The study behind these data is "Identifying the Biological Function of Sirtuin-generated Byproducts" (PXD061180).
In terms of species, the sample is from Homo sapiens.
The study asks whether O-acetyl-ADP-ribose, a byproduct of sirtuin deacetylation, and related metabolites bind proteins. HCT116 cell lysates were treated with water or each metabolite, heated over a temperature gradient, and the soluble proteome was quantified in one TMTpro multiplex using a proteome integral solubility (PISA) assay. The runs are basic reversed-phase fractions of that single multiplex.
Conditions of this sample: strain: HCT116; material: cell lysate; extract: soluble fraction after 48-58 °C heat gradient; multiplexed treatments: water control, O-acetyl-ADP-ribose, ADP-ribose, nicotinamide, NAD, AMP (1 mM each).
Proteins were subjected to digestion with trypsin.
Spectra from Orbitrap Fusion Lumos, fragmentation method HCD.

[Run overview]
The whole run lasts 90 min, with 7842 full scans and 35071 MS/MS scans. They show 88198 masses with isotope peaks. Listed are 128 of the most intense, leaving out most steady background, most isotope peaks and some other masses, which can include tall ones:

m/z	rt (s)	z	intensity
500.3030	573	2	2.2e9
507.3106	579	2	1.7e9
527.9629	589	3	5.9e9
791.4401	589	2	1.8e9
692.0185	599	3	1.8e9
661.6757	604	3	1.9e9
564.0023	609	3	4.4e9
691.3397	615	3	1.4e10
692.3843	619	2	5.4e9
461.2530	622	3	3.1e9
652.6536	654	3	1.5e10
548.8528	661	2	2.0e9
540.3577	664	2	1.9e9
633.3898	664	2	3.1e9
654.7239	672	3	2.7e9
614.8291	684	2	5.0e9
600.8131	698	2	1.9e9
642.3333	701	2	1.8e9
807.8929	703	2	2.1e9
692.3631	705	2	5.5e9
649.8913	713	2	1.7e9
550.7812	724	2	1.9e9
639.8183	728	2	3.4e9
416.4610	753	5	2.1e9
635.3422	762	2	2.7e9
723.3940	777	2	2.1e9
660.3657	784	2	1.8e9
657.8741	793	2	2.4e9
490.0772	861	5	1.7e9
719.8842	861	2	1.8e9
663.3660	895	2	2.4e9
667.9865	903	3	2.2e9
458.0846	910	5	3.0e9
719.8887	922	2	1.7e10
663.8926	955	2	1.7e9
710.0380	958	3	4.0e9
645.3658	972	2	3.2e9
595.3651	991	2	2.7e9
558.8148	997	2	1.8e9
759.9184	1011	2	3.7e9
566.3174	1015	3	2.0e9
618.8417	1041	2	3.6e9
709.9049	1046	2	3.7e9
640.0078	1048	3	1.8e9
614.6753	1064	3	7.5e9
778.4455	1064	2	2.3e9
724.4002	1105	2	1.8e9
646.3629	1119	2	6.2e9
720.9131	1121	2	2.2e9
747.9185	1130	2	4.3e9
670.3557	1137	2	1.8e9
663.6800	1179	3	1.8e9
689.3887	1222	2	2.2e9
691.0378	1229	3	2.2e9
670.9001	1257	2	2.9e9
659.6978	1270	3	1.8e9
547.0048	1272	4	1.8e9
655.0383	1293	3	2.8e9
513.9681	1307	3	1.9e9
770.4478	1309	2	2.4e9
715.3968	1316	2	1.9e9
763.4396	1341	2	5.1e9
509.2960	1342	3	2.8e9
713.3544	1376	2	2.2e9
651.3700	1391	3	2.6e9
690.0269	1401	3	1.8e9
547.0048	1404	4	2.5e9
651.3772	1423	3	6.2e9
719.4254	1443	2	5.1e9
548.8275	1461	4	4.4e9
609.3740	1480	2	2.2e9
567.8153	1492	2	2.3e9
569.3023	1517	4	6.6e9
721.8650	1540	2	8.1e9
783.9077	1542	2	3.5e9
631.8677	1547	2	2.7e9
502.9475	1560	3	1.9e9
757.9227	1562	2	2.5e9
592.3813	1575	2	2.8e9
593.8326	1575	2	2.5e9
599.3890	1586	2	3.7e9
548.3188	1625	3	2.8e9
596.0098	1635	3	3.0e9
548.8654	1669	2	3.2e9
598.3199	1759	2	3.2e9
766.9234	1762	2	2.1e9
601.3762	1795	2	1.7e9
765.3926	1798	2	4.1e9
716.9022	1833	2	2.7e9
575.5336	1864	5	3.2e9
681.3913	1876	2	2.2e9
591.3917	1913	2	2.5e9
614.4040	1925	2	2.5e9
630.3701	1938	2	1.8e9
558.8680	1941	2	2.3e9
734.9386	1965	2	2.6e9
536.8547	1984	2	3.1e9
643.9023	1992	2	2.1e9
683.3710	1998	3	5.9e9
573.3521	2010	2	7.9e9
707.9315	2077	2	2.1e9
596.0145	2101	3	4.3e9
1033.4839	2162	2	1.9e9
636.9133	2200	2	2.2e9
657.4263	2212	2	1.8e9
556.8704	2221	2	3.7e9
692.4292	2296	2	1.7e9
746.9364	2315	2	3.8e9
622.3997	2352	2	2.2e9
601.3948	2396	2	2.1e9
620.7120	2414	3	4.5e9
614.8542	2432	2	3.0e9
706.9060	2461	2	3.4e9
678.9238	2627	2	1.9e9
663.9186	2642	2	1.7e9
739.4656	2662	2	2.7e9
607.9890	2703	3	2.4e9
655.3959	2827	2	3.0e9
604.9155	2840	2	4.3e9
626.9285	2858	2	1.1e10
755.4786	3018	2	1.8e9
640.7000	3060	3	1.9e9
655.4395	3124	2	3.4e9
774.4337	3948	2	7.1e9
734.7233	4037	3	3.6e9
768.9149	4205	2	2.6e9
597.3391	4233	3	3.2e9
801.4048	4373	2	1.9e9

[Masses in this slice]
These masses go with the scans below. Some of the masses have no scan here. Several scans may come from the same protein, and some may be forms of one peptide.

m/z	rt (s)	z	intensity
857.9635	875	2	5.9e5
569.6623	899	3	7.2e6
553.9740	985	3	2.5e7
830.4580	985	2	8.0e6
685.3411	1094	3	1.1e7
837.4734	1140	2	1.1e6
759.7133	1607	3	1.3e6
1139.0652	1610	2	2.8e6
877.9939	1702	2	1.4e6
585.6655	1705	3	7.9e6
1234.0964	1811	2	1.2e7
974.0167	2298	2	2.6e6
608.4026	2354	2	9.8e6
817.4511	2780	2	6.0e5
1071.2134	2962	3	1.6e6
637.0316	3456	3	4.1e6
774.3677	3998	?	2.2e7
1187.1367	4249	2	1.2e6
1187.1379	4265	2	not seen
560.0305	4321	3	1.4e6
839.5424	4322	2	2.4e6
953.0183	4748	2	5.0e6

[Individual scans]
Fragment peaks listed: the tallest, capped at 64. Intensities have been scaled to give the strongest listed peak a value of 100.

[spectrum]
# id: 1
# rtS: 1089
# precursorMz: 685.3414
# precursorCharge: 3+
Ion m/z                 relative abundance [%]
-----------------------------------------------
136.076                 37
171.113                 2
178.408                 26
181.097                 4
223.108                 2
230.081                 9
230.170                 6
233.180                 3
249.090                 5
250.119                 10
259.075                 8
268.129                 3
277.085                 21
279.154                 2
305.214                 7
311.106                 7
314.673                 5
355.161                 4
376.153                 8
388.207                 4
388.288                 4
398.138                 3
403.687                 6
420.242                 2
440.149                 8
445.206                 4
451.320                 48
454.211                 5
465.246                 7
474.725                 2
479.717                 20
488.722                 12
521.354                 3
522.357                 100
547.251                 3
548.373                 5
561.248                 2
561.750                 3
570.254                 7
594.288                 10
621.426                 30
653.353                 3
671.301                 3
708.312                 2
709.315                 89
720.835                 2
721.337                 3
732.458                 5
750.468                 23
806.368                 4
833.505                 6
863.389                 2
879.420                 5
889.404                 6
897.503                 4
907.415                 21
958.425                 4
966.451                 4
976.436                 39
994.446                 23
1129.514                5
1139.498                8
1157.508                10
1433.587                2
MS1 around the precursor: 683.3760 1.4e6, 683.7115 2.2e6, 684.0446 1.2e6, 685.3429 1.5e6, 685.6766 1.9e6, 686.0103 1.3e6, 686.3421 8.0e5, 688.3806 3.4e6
Proposed peptide: (+304.21)-C(+57.02)EDPTSYM(+15.99)EVAK(+304.21)
ID confidence: very strong, 99%
Source protein: Proton-coupled zinc antiporter SLC30A1 (SLC30A1, Q9Y6M5)
Peak assignments:
522.357	y2
709.315	b3
451.320	y1
976.436	b6-H2O
136.076	imm. Y
621.426	y3
750.468	y4
994.446	b6
907.415	b5
277.085	internal M(+15.99)E
1157.508	b7
594.288	b2
1139.498	b7-H2O
259.075	internal M(+15.99)E-H2O
376.153	internal M(+15.99)EV
440.149	internal YM(+15.99)E
311.106	internal YM(+15.99)
465.246	b1
305.214	whole tag
833.505	y5-CH4SO
889.404	b5-H2O
732.458	y4-H2O
1129.514	a7
879.420	a5
249.090	internal M(+15.99)E-CO
966.451	a6
897.503	y5
806.368	b4
398.138	internal SYM(+15.99)
171.113	internal VA
1433.587	b9

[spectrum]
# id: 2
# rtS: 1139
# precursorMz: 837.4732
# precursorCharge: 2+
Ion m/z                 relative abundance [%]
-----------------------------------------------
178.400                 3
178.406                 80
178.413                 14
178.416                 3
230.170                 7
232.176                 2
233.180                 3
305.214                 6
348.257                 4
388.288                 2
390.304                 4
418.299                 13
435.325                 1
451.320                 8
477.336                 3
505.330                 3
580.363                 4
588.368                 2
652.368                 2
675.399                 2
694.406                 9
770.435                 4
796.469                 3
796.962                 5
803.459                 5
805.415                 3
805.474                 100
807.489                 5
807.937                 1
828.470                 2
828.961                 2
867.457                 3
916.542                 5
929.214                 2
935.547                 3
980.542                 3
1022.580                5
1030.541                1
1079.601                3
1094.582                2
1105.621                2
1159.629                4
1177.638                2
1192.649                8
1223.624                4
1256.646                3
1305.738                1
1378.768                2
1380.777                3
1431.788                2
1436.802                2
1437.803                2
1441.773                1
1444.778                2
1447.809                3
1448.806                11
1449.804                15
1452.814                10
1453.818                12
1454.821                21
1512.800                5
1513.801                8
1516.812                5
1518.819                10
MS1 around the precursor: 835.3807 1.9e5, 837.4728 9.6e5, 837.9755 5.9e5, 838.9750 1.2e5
Proposed peptide: (+304.21)-LSM(+15.99)SQLNEK(+304.21)
ID confidence: very strong, 99%
Source protein: ATP-dependent RNA helicase A (DHX9, Q08211)
Peak assignments:
805.474	p-CH4SO^2+
418.299	b1
694.406	y3
1192.649	y8-CH4SO
451.320	y1
305.214	whole tag
1022.580	y6
916.542	b6-CH4SO
807.489	y4
803.459	b5-CH4SO
390.304	a1
580.363	y2
1223.624	b8
1159.629	b8-CH4SO
505.330	b2
1256.646	y8
935.547	y5
477.336	a2
980.542	b6
867.457	b5
1105.621	y7-CH4SO
828.961	p-NH3^2+
588.368	b3-CH4SO
675.399	b4-CH4SO
652.368	b3
828.470	p-H2O^2+
1094.582	b7

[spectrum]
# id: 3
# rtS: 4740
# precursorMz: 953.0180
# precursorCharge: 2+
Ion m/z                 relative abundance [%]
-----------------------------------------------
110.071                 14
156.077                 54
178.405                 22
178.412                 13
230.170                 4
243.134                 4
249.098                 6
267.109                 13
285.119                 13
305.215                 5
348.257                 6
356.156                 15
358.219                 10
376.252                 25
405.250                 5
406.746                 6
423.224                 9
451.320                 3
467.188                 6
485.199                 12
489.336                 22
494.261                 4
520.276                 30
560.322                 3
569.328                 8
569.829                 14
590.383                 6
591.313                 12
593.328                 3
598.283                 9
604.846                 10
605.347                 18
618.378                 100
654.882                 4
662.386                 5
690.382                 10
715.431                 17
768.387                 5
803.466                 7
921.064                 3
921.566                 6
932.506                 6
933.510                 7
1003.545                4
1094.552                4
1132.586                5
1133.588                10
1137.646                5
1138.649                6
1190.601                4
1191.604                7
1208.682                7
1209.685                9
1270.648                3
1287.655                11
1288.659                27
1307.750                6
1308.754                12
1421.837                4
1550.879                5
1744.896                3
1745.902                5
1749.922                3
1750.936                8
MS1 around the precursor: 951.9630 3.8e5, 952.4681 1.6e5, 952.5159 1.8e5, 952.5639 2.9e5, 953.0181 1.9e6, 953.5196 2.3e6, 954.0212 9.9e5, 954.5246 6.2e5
Proposed peptide: (+304.21)-AIEPPPLDAVIEAEH
ID confidence: very strong, 99%
Source protein: ATP-dependent RNA helicase A (DHX9, Q08211)
Peak assignments:
618.378	b3
156.077	y1
520.276	internal PPPLD
376.252	b1
489.336	b2
715.431	b4
356.156	y3
110.071	imm. H
285.119	y2
267.109	y2-H2O
485.199	y4
591.313	internal PPPLDA
1287.655	y12
1209.685	b9 isotope
423.224	internal PPLD
598.283	y5
1208.682	b9
1138.649	b8 isotope
467.188	y4-H2O
1307.750	b10
590.383	a3
348.257	a1
1137.646	b8
768.387	y7
405.250	internal PPPL
305.215	whole tag
494.261	internal PPLDA
1190.601	y11
243.134	internal IE
593.328	internal PPLDAV

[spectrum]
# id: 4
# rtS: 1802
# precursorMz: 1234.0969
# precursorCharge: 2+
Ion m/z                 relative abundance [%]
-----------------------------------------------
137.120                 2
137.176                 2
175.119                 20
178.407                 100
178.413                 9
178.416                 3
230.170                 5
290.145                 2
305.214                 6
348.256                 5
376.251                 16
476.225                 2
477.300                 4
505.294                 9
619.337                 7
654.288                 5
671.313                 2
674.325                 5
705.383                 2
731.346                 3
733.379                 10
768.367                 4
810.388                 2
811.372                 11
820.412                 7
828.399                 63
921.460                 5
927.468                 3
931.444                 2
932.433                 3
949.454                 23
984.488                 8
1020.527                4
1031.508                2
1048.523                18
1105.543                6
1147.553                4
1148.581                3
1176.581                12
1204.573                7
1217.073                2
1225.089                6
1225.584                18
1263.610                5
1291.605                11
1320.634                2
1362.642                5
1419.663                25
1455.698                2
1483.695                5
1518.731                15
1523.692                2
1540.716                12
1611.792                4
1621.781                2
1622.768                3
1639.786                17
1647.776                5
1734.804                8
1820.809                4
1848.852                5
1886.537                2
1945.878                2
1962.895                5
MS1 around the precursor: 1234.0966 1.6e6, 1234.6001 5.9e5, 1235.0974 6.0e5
Proposed peptide: (+304.21)-AENNSEVGASGYGVPGPTWDR
ID confidence: very strong, 99%
Source protein: ATP-dependent RNA helicase A (DHX9, Q08211)
Peak assignments:
828.399	y7
1419.663	y14
949.454	b6
175.119	y1
1225.584	p-NH3^2+
1048.523	b7
1639.786	b14
376.251	b1
1518.731	y15
1176.581	b9
1540.716	b13
811.372	y7-NH3
1291.605	y12
733.379	b4
505.294	b2
984.488	y9
1734.804	y17
1204.573	y11
619.337	b3
820.412	b5
1225.089	p-H2O^2+
1105.543	b8
305.214	whole tag
674.325	y5
1962.895	y19
348.256	a1
1263.610	b10
1647.776	y16
654.288	internal PGPTWD
921.460	a6
1362.642	y13
1848.852	y18
1483.695	b12
1147.553	y10
1611.792	a14
477.300	a2
1020.527	a7
731.346	y6
927.468	y8
1148.581	a9
1622.768	b14-NH3
932.433	b6-NH3
1320.634	b11
931.444	b6-H2O
290.145	y2
810.388	y7-H2O
1455.698	a12
1523.692	b13-NH3
1621.781	b14-H2O
1945.878	y19-NH3
705.383	a4
476.225	y3

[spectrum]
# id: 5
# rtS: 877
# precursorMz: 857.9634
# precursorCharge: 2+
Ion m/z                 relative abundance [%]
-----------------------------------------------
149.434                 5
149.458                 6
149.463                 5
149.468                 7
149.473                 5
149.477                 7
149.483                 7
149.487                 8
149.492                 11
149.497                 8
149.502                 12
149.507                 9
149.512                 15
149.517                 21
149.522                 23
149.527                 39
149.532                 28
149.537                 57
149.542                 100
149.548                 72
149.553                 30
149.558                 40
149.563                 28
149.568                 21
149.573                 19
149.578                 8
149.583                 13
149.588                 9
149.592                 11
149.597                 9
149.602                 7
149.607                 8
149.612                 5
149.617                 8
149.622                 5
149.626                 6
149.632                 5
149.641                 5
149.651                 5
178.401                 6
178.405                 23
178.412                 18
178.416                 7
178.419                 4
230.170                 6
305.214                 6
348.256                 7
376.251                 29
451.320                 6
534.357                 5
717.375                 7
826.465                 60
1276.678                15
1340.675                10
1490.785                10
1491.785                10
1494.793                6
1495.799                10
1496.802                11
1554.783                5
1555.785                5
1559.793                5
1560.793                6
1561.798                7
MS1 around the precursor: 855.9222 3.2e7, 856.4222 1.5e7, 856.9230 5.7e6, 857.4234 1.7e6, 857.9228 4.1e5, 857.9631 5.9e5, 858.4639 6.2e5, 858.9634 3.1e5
Proposed peptide: (+304.21)-APEDTVAEM(+15.99)K(+304.21)
ID confidence: strong, 90%
Source protein: Microtubule-associated protein 1A (MAP1A, P78559)
Peak assignments:
376.251	b1
717.375	b4
348.256	a1
305.214	whole tag
451.320	y1
534.357	y2-CH4SO

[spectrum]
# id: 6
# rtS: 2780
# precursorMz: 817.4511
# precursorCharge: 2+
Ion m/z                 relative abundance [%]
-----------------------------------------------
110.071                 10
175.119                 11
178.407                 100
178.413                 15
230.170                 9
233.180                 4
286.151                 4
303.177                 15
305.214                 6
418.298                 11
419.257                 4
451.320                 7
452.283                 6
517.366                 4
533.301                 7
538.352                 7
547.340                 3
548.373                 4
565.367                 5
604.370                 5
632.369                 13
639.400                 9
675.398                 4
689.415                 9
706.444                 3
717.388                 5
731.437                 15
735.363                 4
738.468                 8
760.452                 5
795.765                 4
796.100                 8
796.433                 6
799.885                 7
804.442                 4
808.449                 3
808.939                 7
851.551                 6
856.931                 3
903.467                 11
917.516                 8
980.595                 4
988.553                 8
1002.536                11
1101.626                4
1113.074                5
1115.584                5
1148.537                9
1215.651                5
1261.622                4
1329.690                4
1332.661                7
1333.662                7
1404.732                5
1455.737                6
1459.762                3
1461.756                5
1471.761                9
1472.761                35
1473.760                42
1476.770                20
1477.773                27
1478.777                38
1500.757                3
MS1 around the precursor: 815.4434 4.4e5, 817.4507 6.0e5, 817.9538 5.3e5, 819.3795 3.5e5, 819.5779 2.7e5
Proposed peptide: (+304.21)-NNVVWALTEQR
ID confidence: very strong, 99%
Source protein: Tectonin beta-propeller repeat-containing protein 2 (TECPR2, O15040)
Peak assignments:
731.437	b4
303.177	y2
632.369	b3
903.467	y7
1002.536	y8
175.119	y1
988.553	b6
917.516	b5
808.939	p-NH3^2+
533.301	b2
305.214	whole tag
604.370	a3
717.388	y6
1215.651	y10
286.151	y2-NH3
419.257	b1
808.449	p-H2O^2+
Another precursor seems to contribute: (+304.21)-LEQENDDLAHELVTSK(+304.21) (3+, m/z 817.11): y1 451.320, y2 538.352, b2 547.340, y3 639.400, b3 675.398, y4 738.468, b4 804.442, y5 851.551, y6 980.595, b7 1148.537, b8 1261.622, b9 1332.661

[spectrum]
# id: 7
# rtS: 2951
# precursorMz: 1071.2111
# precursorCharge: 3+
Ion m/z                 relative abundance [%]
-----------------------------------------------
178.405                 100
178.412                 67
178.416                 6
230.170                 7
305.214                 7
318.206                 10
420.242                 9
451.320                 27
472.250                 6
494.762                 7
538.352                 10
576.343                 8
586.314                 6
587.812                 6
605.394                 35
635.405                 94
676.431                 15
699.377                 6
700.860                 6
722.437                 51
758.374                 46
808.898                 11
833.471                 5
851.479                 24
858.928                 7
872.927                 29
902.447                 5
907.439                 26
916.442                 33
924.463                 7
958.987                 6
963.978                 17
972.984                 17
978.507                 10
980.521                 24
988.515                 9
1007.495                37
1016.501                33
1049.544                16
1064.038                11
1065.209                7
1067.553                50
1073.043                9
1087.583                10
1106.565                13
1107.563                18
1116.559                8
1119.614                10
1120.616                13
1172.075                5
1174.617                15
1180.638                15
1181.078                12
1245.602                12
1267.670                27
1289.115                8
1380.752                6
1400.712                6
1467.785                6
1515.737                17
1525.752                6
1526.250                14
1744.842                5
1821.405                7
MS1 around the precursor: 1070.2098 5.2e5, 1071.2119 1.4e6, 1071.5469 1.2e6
Proposed peptide: (+304.21)-DRWPEVSPEDTQSLSLSEESPSK(+304.21)
ID confidence: very strong, 99%
Source protein: Microtubule-associated protein 1A (MAP1A, P78559)
Peak assignments:
635.405	y3
722.437	y4
1067.553	y7
758.374	b10^2+
1007.495	b15-H2O^2+
916.442	b13^2+
1016.501	b15^2+
872.927	b12^2+
1267.670	y9
451.320	y1
907.439	b13-H2O^2+
851.479	y5
980.521	y6
1107.563	b17-H2O^2+
1515.737	b10
972.984	b14^2+
963.978	b14-H2O^2+
1049.544	y7-H2O
1180.638	y8
1174.617	b7
1245.602	b19^2+
1181.078	b18^2+
1064.038	b16-H2O^2+
808.898	b11^2+
318.206	y3^2+
1087.583	b6
538.352	y2
988.515	b5
420.242	b1
1073.043	b16^2+
1289.115	b20^2+
576.343	b2
1116.559	b17^2+
305.214	whole tag
1065.209	p-H2O^3+
494.762	b5^2+
700.860	b9^2+
1400.712	b9
1467.785	y11
1380.752	y10
587.812	b7^2+
833.471	y5-H2O
1744.842	b12
1172.075	b18-H2O^2+

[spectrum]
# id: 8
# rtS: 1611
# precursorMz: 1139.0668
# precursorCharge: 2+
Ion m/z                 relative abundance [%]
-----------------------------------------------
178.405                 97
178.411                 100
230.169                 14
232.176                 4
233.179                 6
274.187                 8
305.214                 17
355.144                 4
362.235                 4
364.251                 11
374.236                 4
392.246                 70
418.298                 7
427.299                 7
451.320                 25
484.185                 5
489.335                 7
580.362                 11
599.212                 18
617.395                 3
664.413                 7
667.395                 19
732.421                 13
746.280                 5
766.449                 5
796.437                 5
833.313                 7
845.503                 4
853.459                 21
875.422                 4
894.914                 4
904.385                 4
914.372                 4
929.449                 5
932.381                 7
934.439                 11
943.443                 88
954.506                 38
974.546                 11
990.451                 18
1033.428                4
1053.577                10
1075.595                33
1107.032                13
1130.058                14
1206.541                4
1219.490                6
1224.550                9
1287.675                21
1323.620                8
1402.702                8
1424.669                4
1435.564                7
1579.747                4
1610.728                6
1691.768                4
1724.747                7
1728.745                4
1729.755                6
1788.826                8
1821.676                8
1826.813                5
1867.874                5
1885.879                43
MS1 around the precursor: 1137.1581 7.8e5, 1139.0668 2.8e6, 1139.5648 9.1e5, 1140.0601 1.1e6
Proposed peptide: (+304.21)-SPPC(+57.02)EDFSVTGESEK(+304.21)
ID confidence: very strong, 99%
Source protein: Microtubule-associated protein 1A (MAP1A, P78559)
Peak assignments:
943.443	y14^2+
392.246	b1
1885.879	y14
954.506	y6
451.320	y1
853.459	y5
1287.675	y9
667.395	y3
990.451	b6
599.212	internal PPC(+57.02)ED
305.214	whole tag
1130.058	p-H2O^2+
364.251	a1
934.439	y14-H2O^2+
580.362	y2
1053.577	y7
1224.550	b8
1323.620	b9
1788.826	y13
1402.702	y10
1610.728	b12
1867.874	y14-H2O
484.185	internal PPC(+57.02)E
1826.813	b14
796.437	y4
746.280	internal PPC(+57.02)EDF
1424.669	b10
875.422	b5
355.144	internal PPC(+57.02)
894.914	y13^2+
1691.768	y12
1206.541	b8-H2O

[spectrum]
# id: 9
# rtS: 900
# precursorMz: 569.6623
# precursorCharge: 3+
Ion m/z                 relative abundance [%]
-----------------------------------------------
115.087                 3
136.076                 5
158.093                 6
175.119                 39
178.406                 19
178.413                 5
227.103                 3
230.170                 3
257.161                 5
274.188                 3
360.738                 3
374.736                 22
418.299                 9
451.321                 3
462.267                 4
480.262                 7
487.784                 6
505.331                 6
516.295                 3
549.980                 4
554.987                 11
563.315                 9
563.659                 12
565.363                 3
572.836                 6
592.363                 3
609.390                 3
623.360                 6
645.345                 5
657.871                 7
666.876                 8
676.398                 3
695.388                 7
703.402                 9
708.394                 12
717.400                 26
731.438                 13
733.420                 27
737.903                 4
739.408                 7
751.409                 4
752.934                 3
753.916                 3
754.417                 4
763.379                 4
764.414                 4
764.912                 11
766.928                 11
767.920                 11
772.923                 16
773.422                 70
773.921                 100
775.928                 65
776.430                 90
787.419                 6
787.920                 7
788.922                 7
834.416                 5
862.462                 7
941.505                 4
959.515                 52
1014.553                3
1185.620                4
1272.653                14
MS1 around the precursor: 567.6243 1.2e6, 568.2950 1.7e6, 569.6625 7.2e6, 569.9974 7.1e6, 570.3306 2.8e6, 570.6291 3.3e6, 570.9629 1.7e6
Proposed peptide: (+304.21)-ISSRPEGLTSTVR
ID confidence: very strong, 99%
Source protein: Tectonin beta-propeller repeat-containing protein 2 (TECPR2, O15040)
Peak assignments:
959.515	y9
175.119	y1
733.420	y7
717.400	b11^2+
374.736	b4^2+
1272.653	y12-NH3
731.438	b4-NH3
708.394	b11-H2O^2+
563.659	p-H2O^3+
766.928	b12^2+
563.315	y5
418.299	b1
666.876	b10^2+
862.462	y8
480.262	y9^2+
657.871	b10-H2O^2+
623.360	b9^2+
487.784	b6^2+
505.331	b2
572.836	b8^2+
158.093	y1-NH3
257.161	y2-NH3
645.345	y12^2+
941.505	y9-H2O
462.267	y4
1185.620	y11-NH3
676.398	y6
227.103	internal PE
274.188	y2
592.363	b3
516.295	b7^2+
1014.553	b7-NH3

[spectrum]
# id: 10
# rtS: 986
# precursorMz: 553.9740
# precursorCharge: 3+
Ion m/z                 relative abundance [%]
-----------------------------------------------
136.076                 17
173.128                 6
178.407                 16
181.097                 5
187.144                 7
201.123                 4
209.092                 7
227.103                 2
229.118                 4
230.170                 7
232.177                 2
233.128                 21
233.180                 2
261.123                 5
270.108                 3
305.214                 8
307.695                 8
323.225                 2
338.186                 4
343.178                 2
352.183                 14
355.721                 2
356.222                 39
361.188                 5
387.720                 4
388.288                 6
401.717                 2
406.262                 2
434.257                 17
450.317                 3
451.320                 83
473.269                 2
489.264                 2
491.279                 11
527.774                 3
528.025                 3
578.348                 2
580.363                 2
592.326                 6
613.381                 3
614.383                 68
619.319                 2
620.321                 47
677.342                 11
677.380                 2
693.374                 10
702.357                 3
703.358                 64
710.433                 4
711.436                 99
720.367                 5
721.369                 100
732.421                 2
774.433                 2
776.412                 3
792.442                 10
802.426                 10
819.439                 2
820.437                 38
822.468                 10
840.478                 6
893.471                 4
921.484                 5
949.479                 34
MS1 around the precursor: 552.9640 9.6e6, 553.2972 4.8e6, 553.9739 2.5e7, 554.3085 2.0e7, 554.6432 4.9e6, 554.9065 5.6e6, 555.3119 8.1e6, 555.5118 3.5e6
Proposed peptide: (+304.21)-EGETVEPYK(+304.21)
ID confidence: very strong, 99%
Source protein: ATP-dependent RNA helicase A (DHX9, Q08211)
Peak assignments:
721.369	b4
711.436	y3
451.320	y1
614.383	y2
703.358	b4-H2O
620.321	b3
356.222	y3^2+
820.437	b5
949.479	b6
233.128	internal PY-CO
136.076	imm. Y
434.257	b1
491.279	b2
792.442	a5
802.426	b5-H2O
822.468	y4-H2O
693.374	a4
307.695	y2^2+
305.214	whole tag
209.092	internal EP-H2O
592.326	a3
840.478	y4
173.128	internal TV-CO
921.484	a6
261.123	internal PY
201.123	internal TV
229.118	internal VE
227.103	internal EP
473.269	b2-H2O
406.262	a1

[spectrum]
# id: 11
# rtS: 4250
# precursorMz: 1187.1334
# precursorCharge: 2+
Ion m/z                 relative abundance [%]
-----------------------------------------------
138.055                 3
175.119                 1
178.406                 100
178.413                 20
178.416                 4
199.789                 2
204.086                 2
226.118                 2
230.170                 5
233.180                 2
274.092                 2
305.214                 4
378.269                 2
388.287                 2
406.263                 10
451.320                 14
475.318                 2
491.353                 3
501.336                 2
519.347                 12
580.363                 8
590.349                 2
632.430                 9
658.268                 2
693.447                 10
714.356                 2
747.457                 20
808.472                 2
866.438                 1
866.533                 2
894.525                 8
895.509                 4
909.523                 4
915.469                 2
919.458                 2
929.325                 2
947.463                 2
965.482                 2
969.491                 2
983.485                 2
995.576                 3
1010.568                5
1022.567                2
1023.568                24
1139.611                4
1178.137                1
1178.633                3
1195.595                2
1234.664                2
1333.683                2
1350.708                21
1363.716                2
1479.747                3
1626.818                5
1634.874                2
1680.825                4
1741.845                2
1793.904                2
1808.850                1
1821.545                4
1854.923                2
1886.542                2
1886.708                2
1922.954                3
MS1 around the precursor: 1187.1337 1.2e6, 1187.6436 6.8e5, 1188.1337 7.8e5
Proposed peptide: (+304.21)-TIIDFEPNETTDLEK(+304.21)
ID confidence: very strong, 99%
Source protein: Probable helicase with zinc finger domain (HELZ, P42694)
Peak assignments:
1023.568	b6
1350.708	y9
747.457	b4
451.320	y1
519.347	b2
406.263	b1
693.447	y3
632.430	b3
580.363	y2
894.525	b5
1010.568	y6
1626.818	y11
305.214	whole tag
909.523	y5
1139.611	y7
1680.825	b12
1479.747	y10
491.353	a2
1922.954	b14
1178.633	p-NH3^2+
995.576	a6
919.458	y13-NH3^2+
1741.845	y12
808.472	y4
866.533	a5
501.336	b2-H2O
1793.904	b13
658.268	internal PNETTD
1234.664	b8
378.269	a1
1333.683	y9-NH3
1363.716	b9
1854.923	y13
1178.137	p-H2O^2+

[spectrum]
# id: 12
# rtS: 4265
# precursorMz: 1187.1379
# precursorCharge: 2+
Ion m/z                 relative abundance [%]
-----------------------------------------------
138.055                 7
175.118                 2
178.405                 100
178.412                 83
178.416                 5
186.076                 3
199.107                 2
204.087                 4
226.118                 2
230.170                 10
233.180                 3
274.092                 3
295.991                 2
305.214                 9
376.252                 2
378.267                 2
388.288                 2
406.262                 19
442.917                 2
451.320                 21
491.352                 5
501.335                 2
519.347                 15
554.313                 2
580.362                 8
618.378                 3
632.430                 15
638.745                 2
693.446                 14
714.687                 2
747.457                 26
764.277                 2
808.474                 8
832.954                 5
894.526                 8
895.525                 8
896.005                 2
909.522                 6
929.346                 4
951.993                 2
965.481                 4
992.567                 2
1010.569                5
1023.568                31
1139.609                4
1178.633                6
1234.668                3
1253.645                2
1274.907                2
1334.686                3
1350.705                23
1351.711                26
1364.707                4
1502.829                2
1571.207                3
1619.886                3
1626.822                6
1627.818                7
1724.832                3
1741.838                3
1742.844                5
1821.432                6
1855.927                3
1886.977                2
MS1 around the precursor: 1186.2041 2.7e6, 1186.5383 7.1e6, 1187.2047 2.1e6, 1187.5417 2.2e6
The same precursor as scan 11 and at about the same time. The peaks in common include scan 11's y3, y4, y5, y6, y7, y9, y11 and y12.
Proposed peptide: (+304.21)-TIIDFEPNETTDLEK(+304.21)
ID confidence: very strong, 99%
Source protein: Probable helicase with zinc finger domain (HELZ, P42694)
Peak assignments:
1023.568	b6
1351.711	y9 isotope
747.457	b4
1350.705	y9
451.320	y1
406.262	b1
632.430	b3
519.347	b2
693.446	y3
305.214	whole tag
580.362	y2
808.474	y4
895.525	b5 isotope
894.526	b5
1627.818	y11 isotope
1626.822	y11
1178.633	p-NH3^2+
909.522	y5
1742.844	y12 isotope
1010.569	y6
491.352	a2
1139.609	y7
1741.838	y12
1234.668	b8
1724.832	y12-NH3
501.335	b2-H2O
992.567	y6-H2O
1253.645	y8
378.267	a1

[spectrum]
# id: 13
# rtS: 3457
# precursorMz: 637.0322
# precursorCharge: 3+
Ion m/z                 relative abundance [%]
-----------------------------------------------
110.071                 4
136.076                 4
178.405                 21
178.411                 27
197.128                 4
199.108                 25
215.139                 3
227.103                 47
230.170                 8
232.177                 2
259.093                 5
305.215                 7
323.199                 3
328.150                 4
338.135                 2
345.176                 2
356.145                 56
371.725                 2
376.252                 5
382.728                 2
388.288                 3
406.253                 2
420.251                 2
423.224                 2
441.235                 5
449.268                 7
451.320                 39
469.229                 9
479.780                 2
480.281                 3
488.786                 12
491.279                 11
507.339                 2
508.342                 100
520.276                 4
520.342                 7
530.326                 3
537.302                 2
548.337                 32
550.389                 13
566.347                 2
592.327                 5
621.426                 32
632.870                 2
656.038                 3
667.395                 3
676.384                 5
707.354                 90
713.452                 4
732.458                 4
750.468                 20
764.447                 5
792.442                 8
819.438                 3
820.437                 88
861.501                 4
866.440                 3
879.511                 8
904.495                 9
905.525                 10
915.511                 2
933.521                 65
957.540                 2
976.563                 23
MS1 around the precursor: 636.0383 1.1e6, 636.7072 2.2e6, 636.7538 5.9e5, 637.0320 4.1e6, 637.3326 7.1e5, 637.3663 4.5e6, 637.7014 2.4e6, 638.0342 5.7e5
Proposed peptide: (+304.21)-ADTDLLPEEIGK(+304.21)
ID confidence: very strong, 99%
Source protein: Sorting nexin-7 (SNX7, Q9UNH6)
Peak assignments:
508.342	y2
707.354	b4
820.437	b5
933.521	b6
356.145	internal PEE
227.103	internal PE
451.320	y1
621.426	y3
199.108	internal PE-CO
976.563	y6
750.468	y4
488.786	y6^2+
491.279	b2
905.525	a6
469.229	internal LPEE
792.442	a5
879.511	y5
305.215	whole tag
376.252	b1
592.327	b3
259.093	internal EE
732.458	y4-H2O
861.501	y5-H2O
480.281	y6-H2O^2+ isotope
479.780	y6-H2O^2+
338.135	internal PEE-H2O
915.511	b6-H2O
Another precursor seems to contribute: (+304.21)-EIEIDIEPTDK(+304.21) (3+, m/z 637.36): y2 566.347, y3 667.395, b3 676.384, y4 764.447, b5 904.495

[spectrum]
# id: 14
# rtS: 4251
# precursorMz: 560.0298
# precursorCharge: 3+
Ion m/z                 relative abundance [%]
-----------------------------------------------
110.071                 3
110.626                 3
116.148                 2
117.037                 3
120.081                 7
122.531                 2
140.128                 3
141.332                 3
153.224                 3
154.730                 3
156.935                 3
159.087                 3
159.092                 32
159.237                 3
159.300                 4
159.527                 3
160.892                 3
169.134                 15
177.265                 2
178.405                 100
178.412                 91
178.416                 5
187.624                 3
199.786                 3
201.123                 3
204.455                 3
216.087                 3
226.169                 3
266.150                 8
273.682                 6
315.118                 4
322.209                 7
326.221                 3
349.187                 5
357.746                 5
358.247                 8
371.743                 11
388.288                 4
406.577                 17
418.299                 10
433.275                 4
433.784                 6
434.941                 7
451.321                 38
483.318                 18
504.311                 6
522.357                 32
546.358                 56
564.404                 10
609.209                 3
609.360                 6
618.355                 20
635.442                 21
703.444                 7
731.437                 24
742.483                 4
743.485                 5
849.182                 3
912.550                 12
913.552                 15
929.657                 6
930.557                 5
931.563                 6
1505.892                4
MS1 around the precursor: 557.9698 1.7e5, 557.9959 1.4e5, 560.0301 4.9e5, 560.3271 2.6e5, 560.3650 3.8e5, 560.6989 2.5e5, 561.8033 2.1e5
Proposed peptide: (+304.21)-LQPVSTILAK(+304.21)
ID confidence: very strong, 99%
Source protein: Probable helicase with zinc finger domain (HELZ, P42694)
Peak assignments:
546.358	b2
451.321	y1
522.357	y2
635.442	y3
912.550	b6-H2O
418.299	b1
931.563	b6 isotope
930.557	b6
742.483	b4

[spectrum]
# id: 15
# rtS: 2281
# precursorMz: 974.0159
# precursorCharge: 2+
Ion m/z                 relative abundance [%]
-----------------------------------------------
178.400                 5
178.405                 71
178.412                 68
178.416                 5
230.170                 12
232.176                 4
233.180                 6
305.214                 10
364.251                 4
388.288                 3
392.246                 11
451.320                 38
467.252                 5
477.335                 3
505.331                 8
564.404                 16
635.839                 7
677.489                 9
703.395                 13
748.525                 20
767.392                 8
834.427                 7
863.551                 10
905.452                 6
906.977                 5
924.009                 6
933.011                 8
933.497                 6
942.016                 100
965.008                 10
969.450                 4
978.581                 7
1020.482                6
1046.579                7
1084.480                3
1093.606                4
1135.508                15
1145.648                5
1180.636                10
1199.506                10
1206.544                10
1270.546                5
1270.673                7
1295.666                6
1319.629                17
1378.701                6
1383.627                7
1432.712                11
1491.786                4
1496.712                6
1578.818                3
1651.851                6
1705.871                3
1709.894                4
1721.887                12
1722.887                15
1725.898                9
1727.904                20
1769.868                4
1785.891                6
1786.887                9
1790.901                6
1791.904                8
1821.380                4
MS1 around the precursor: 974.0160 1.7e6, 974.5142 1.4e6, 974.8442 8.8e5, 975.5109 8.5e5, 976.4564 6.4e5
Proposed peptide: (+304.21)-SLM(+15.99)DSDDDALLK(+304.21)
ID confidence: very strong, 99%
Source protein: Short-chain dehydrogenase/reductase 3 (DHRS3, O75911)
Peak assignments:
942.016	p-CH4SO^2+
451.320	y1
748.525	y4
1319.629	b10-CH4SO
564.404	y2
1135.508	b8-CH4SO
703.395	b4-CH4SO
392.246	b1
1432.712	b11-CH4SO
1180.636	y8
1206.544	b9-CH4SO
863.551	y5
305.214	whole tag
1199.506	b8
965.008	p-H2O^2+
677.489	y3
767.392	b4
505.331	b2
1383.627	b10
978.581	y6
1496.712	b11
905.452	b6-CH4SO
1378.701	y10-CH4SO
1020.482	b7-CH4SO
1295.666	y9
1270.546	b9
1093.606	y7
969.450	b6
364.251	a1
1491.786	y11-CH4SO
477.335	a2
1084.480	b7

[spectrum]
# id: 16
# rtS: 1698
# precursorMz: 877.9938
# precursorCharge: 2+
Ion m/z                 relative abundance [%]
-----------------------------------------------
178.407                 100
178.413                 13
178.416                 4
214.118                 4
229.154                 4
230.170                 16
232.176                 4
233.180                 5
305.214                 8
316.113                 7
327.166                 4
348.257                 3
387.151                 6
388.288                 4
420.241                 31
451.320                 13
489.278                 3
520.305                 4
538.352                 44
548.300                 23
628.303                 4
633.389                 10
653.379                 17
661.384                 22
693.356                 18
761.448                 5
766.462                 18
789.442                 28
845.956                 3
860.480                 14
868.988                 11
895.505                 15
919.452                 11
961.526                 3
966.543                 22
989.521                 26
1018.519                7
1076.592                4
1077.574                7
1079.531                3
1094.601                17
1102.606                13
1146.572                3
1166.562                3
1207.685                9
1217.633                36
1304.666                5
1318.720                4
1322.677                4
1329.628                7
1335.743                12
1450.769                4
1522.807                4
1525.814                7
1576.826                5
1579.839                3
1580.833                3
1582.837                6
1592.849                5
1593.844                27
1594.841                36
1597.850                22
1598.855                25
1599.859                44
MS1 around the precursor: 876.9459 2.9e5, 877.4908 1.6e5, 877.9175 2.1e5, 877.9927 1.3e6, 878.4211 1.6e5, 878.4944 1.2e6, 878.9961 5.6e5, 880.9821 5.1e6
Proposed peptide: (+304.21)-DQIQAELDSK(+304.21)
ID confidence: very strong, 99%
Source protein: Sorting nexin-7 (SNX7, Q9UNH6)
Peak assignments:
538.352	y2
1217.633	b8
420.241	b1
789.442	b4
989.521	b6
548.300	b2
661.384	b3
966.543	y6
766.462	y4
1094.601	y7
653.379	y3
895.505	y5
860.480	b5
1102.606	b7
451.320	y1
1335.743	y9
868.988	p-H2O^2+
633.389	a3
1207.685	y8
305.214	whole tag
1077.574	y7-NH3
761.448	a4
1304.666	b9
1076.592	y7-H2O
1318.720	y9-NH3
520.305	a2
961.526	a6

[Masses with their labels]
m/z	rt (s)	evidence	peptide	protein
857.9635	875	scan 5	(+304.21)-APEDTVAEM(+15.99)K(+304.21)	MAP1A
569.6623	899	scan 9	(+304.21)-ISSRPEGLTSTVR	TECPR2
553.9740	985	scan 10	(+304.21)-EGETVEPYK(+304.21)	DHX9
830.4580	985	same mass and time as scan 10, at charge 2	(+304.21)-EGETVEPYK(+304.21)	DHX9
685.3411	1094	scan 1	(+304.21)-C(+57.02)EDPTSYM(+15.99)EVAK(+304.21)	SLC30A1
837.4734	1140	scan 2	(+304.21)-LSM(+15.99)SQLNEK(+304.21)	DHX9
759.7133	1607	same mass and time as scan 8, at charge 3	(+304.21)-SPPC(+57.02)EDFSVTGESEK(+304.21)	MAP1A
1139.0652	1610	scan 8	(+304.21)-SPPC(+57.02)EDFSVTGESEK(+304.21)	MAP1A
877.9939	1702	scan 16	(+304.21)-DQIQAELDSK(+304.21)	SNX7
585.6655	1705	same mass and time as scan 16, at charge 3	(+304.21)-DQIQAELDSK(+304.21)	SNX7
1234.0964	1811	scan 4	(+304.21)-AENNSEVGASGYGVPGPTWDR	DHX9
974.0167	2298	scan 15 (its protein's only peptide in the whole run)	(+304.21)-SLM(+15.99)DSDDDALLK(+304.21)	DHRS3 (rests on one peptide)
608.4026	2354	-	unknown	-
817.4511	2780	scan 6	(+304.21)-NNVVWALTEQR	TECPR2
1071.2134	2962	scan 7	(+304.21)-DRWPEVSPEDTQSLSLSEESPSK(+304.21)	MAP1A
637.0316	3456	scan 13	(+304.21)-ADTDLLPEEIGK(+304.21)	SNX7
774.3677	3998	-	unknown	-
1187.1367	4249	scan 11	(+304.21)-TIIDFEPNETTDLEK(+304.21)	HELZ
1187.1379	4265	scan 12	(+304.21)-TIIDFEPNETTDLEK(+304.21)	HELZ
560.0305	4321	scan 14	(+304.21)-LQPVSTILAK(+304.21)	HELZ
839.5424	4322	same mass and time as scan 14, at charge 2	(+304.21)-LQPVSTILAK(+304.21)	HELZ
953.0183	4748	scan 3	(+304.21)-AIEPPPLDAVIEAEH	DHX9

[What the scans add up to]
- Scans 2, 3, 4 and 10: 4 peptides of ATP-dependent RNA helicase A (DHX9, Q08211). These scans cover residues 121-141, 267-275, 622-630 and 820-834 of its 1270 residues.
- Scans 5, 7 and 8: 3 peptides of Microtubule-associated protein 1A (MAP1A, P78559). These scans cover residues 909-923, 1184-1206 and 1510-1519 of its 2803 residues.
- Scans 6 and 9: 2 peptides of Tectonin beta-propeller repeat-containing protein 2 (TECPR2, O15040). These scans cover residues 351-363 and 944-954 of its 1411 residues.
- Scans 11, 12 and 14: 2 peptides of Probable helicase with zinc finger domain (HELZ, P42694). These scans cover residues 108-117 and 412-426 of its 1942 residues.
- Scans 13 and 16: 2 peptides of Sorting nexin-7 (SNX7, Q9UNH6). These scans cover residues 289-298 and 307-318 of its 387 residues.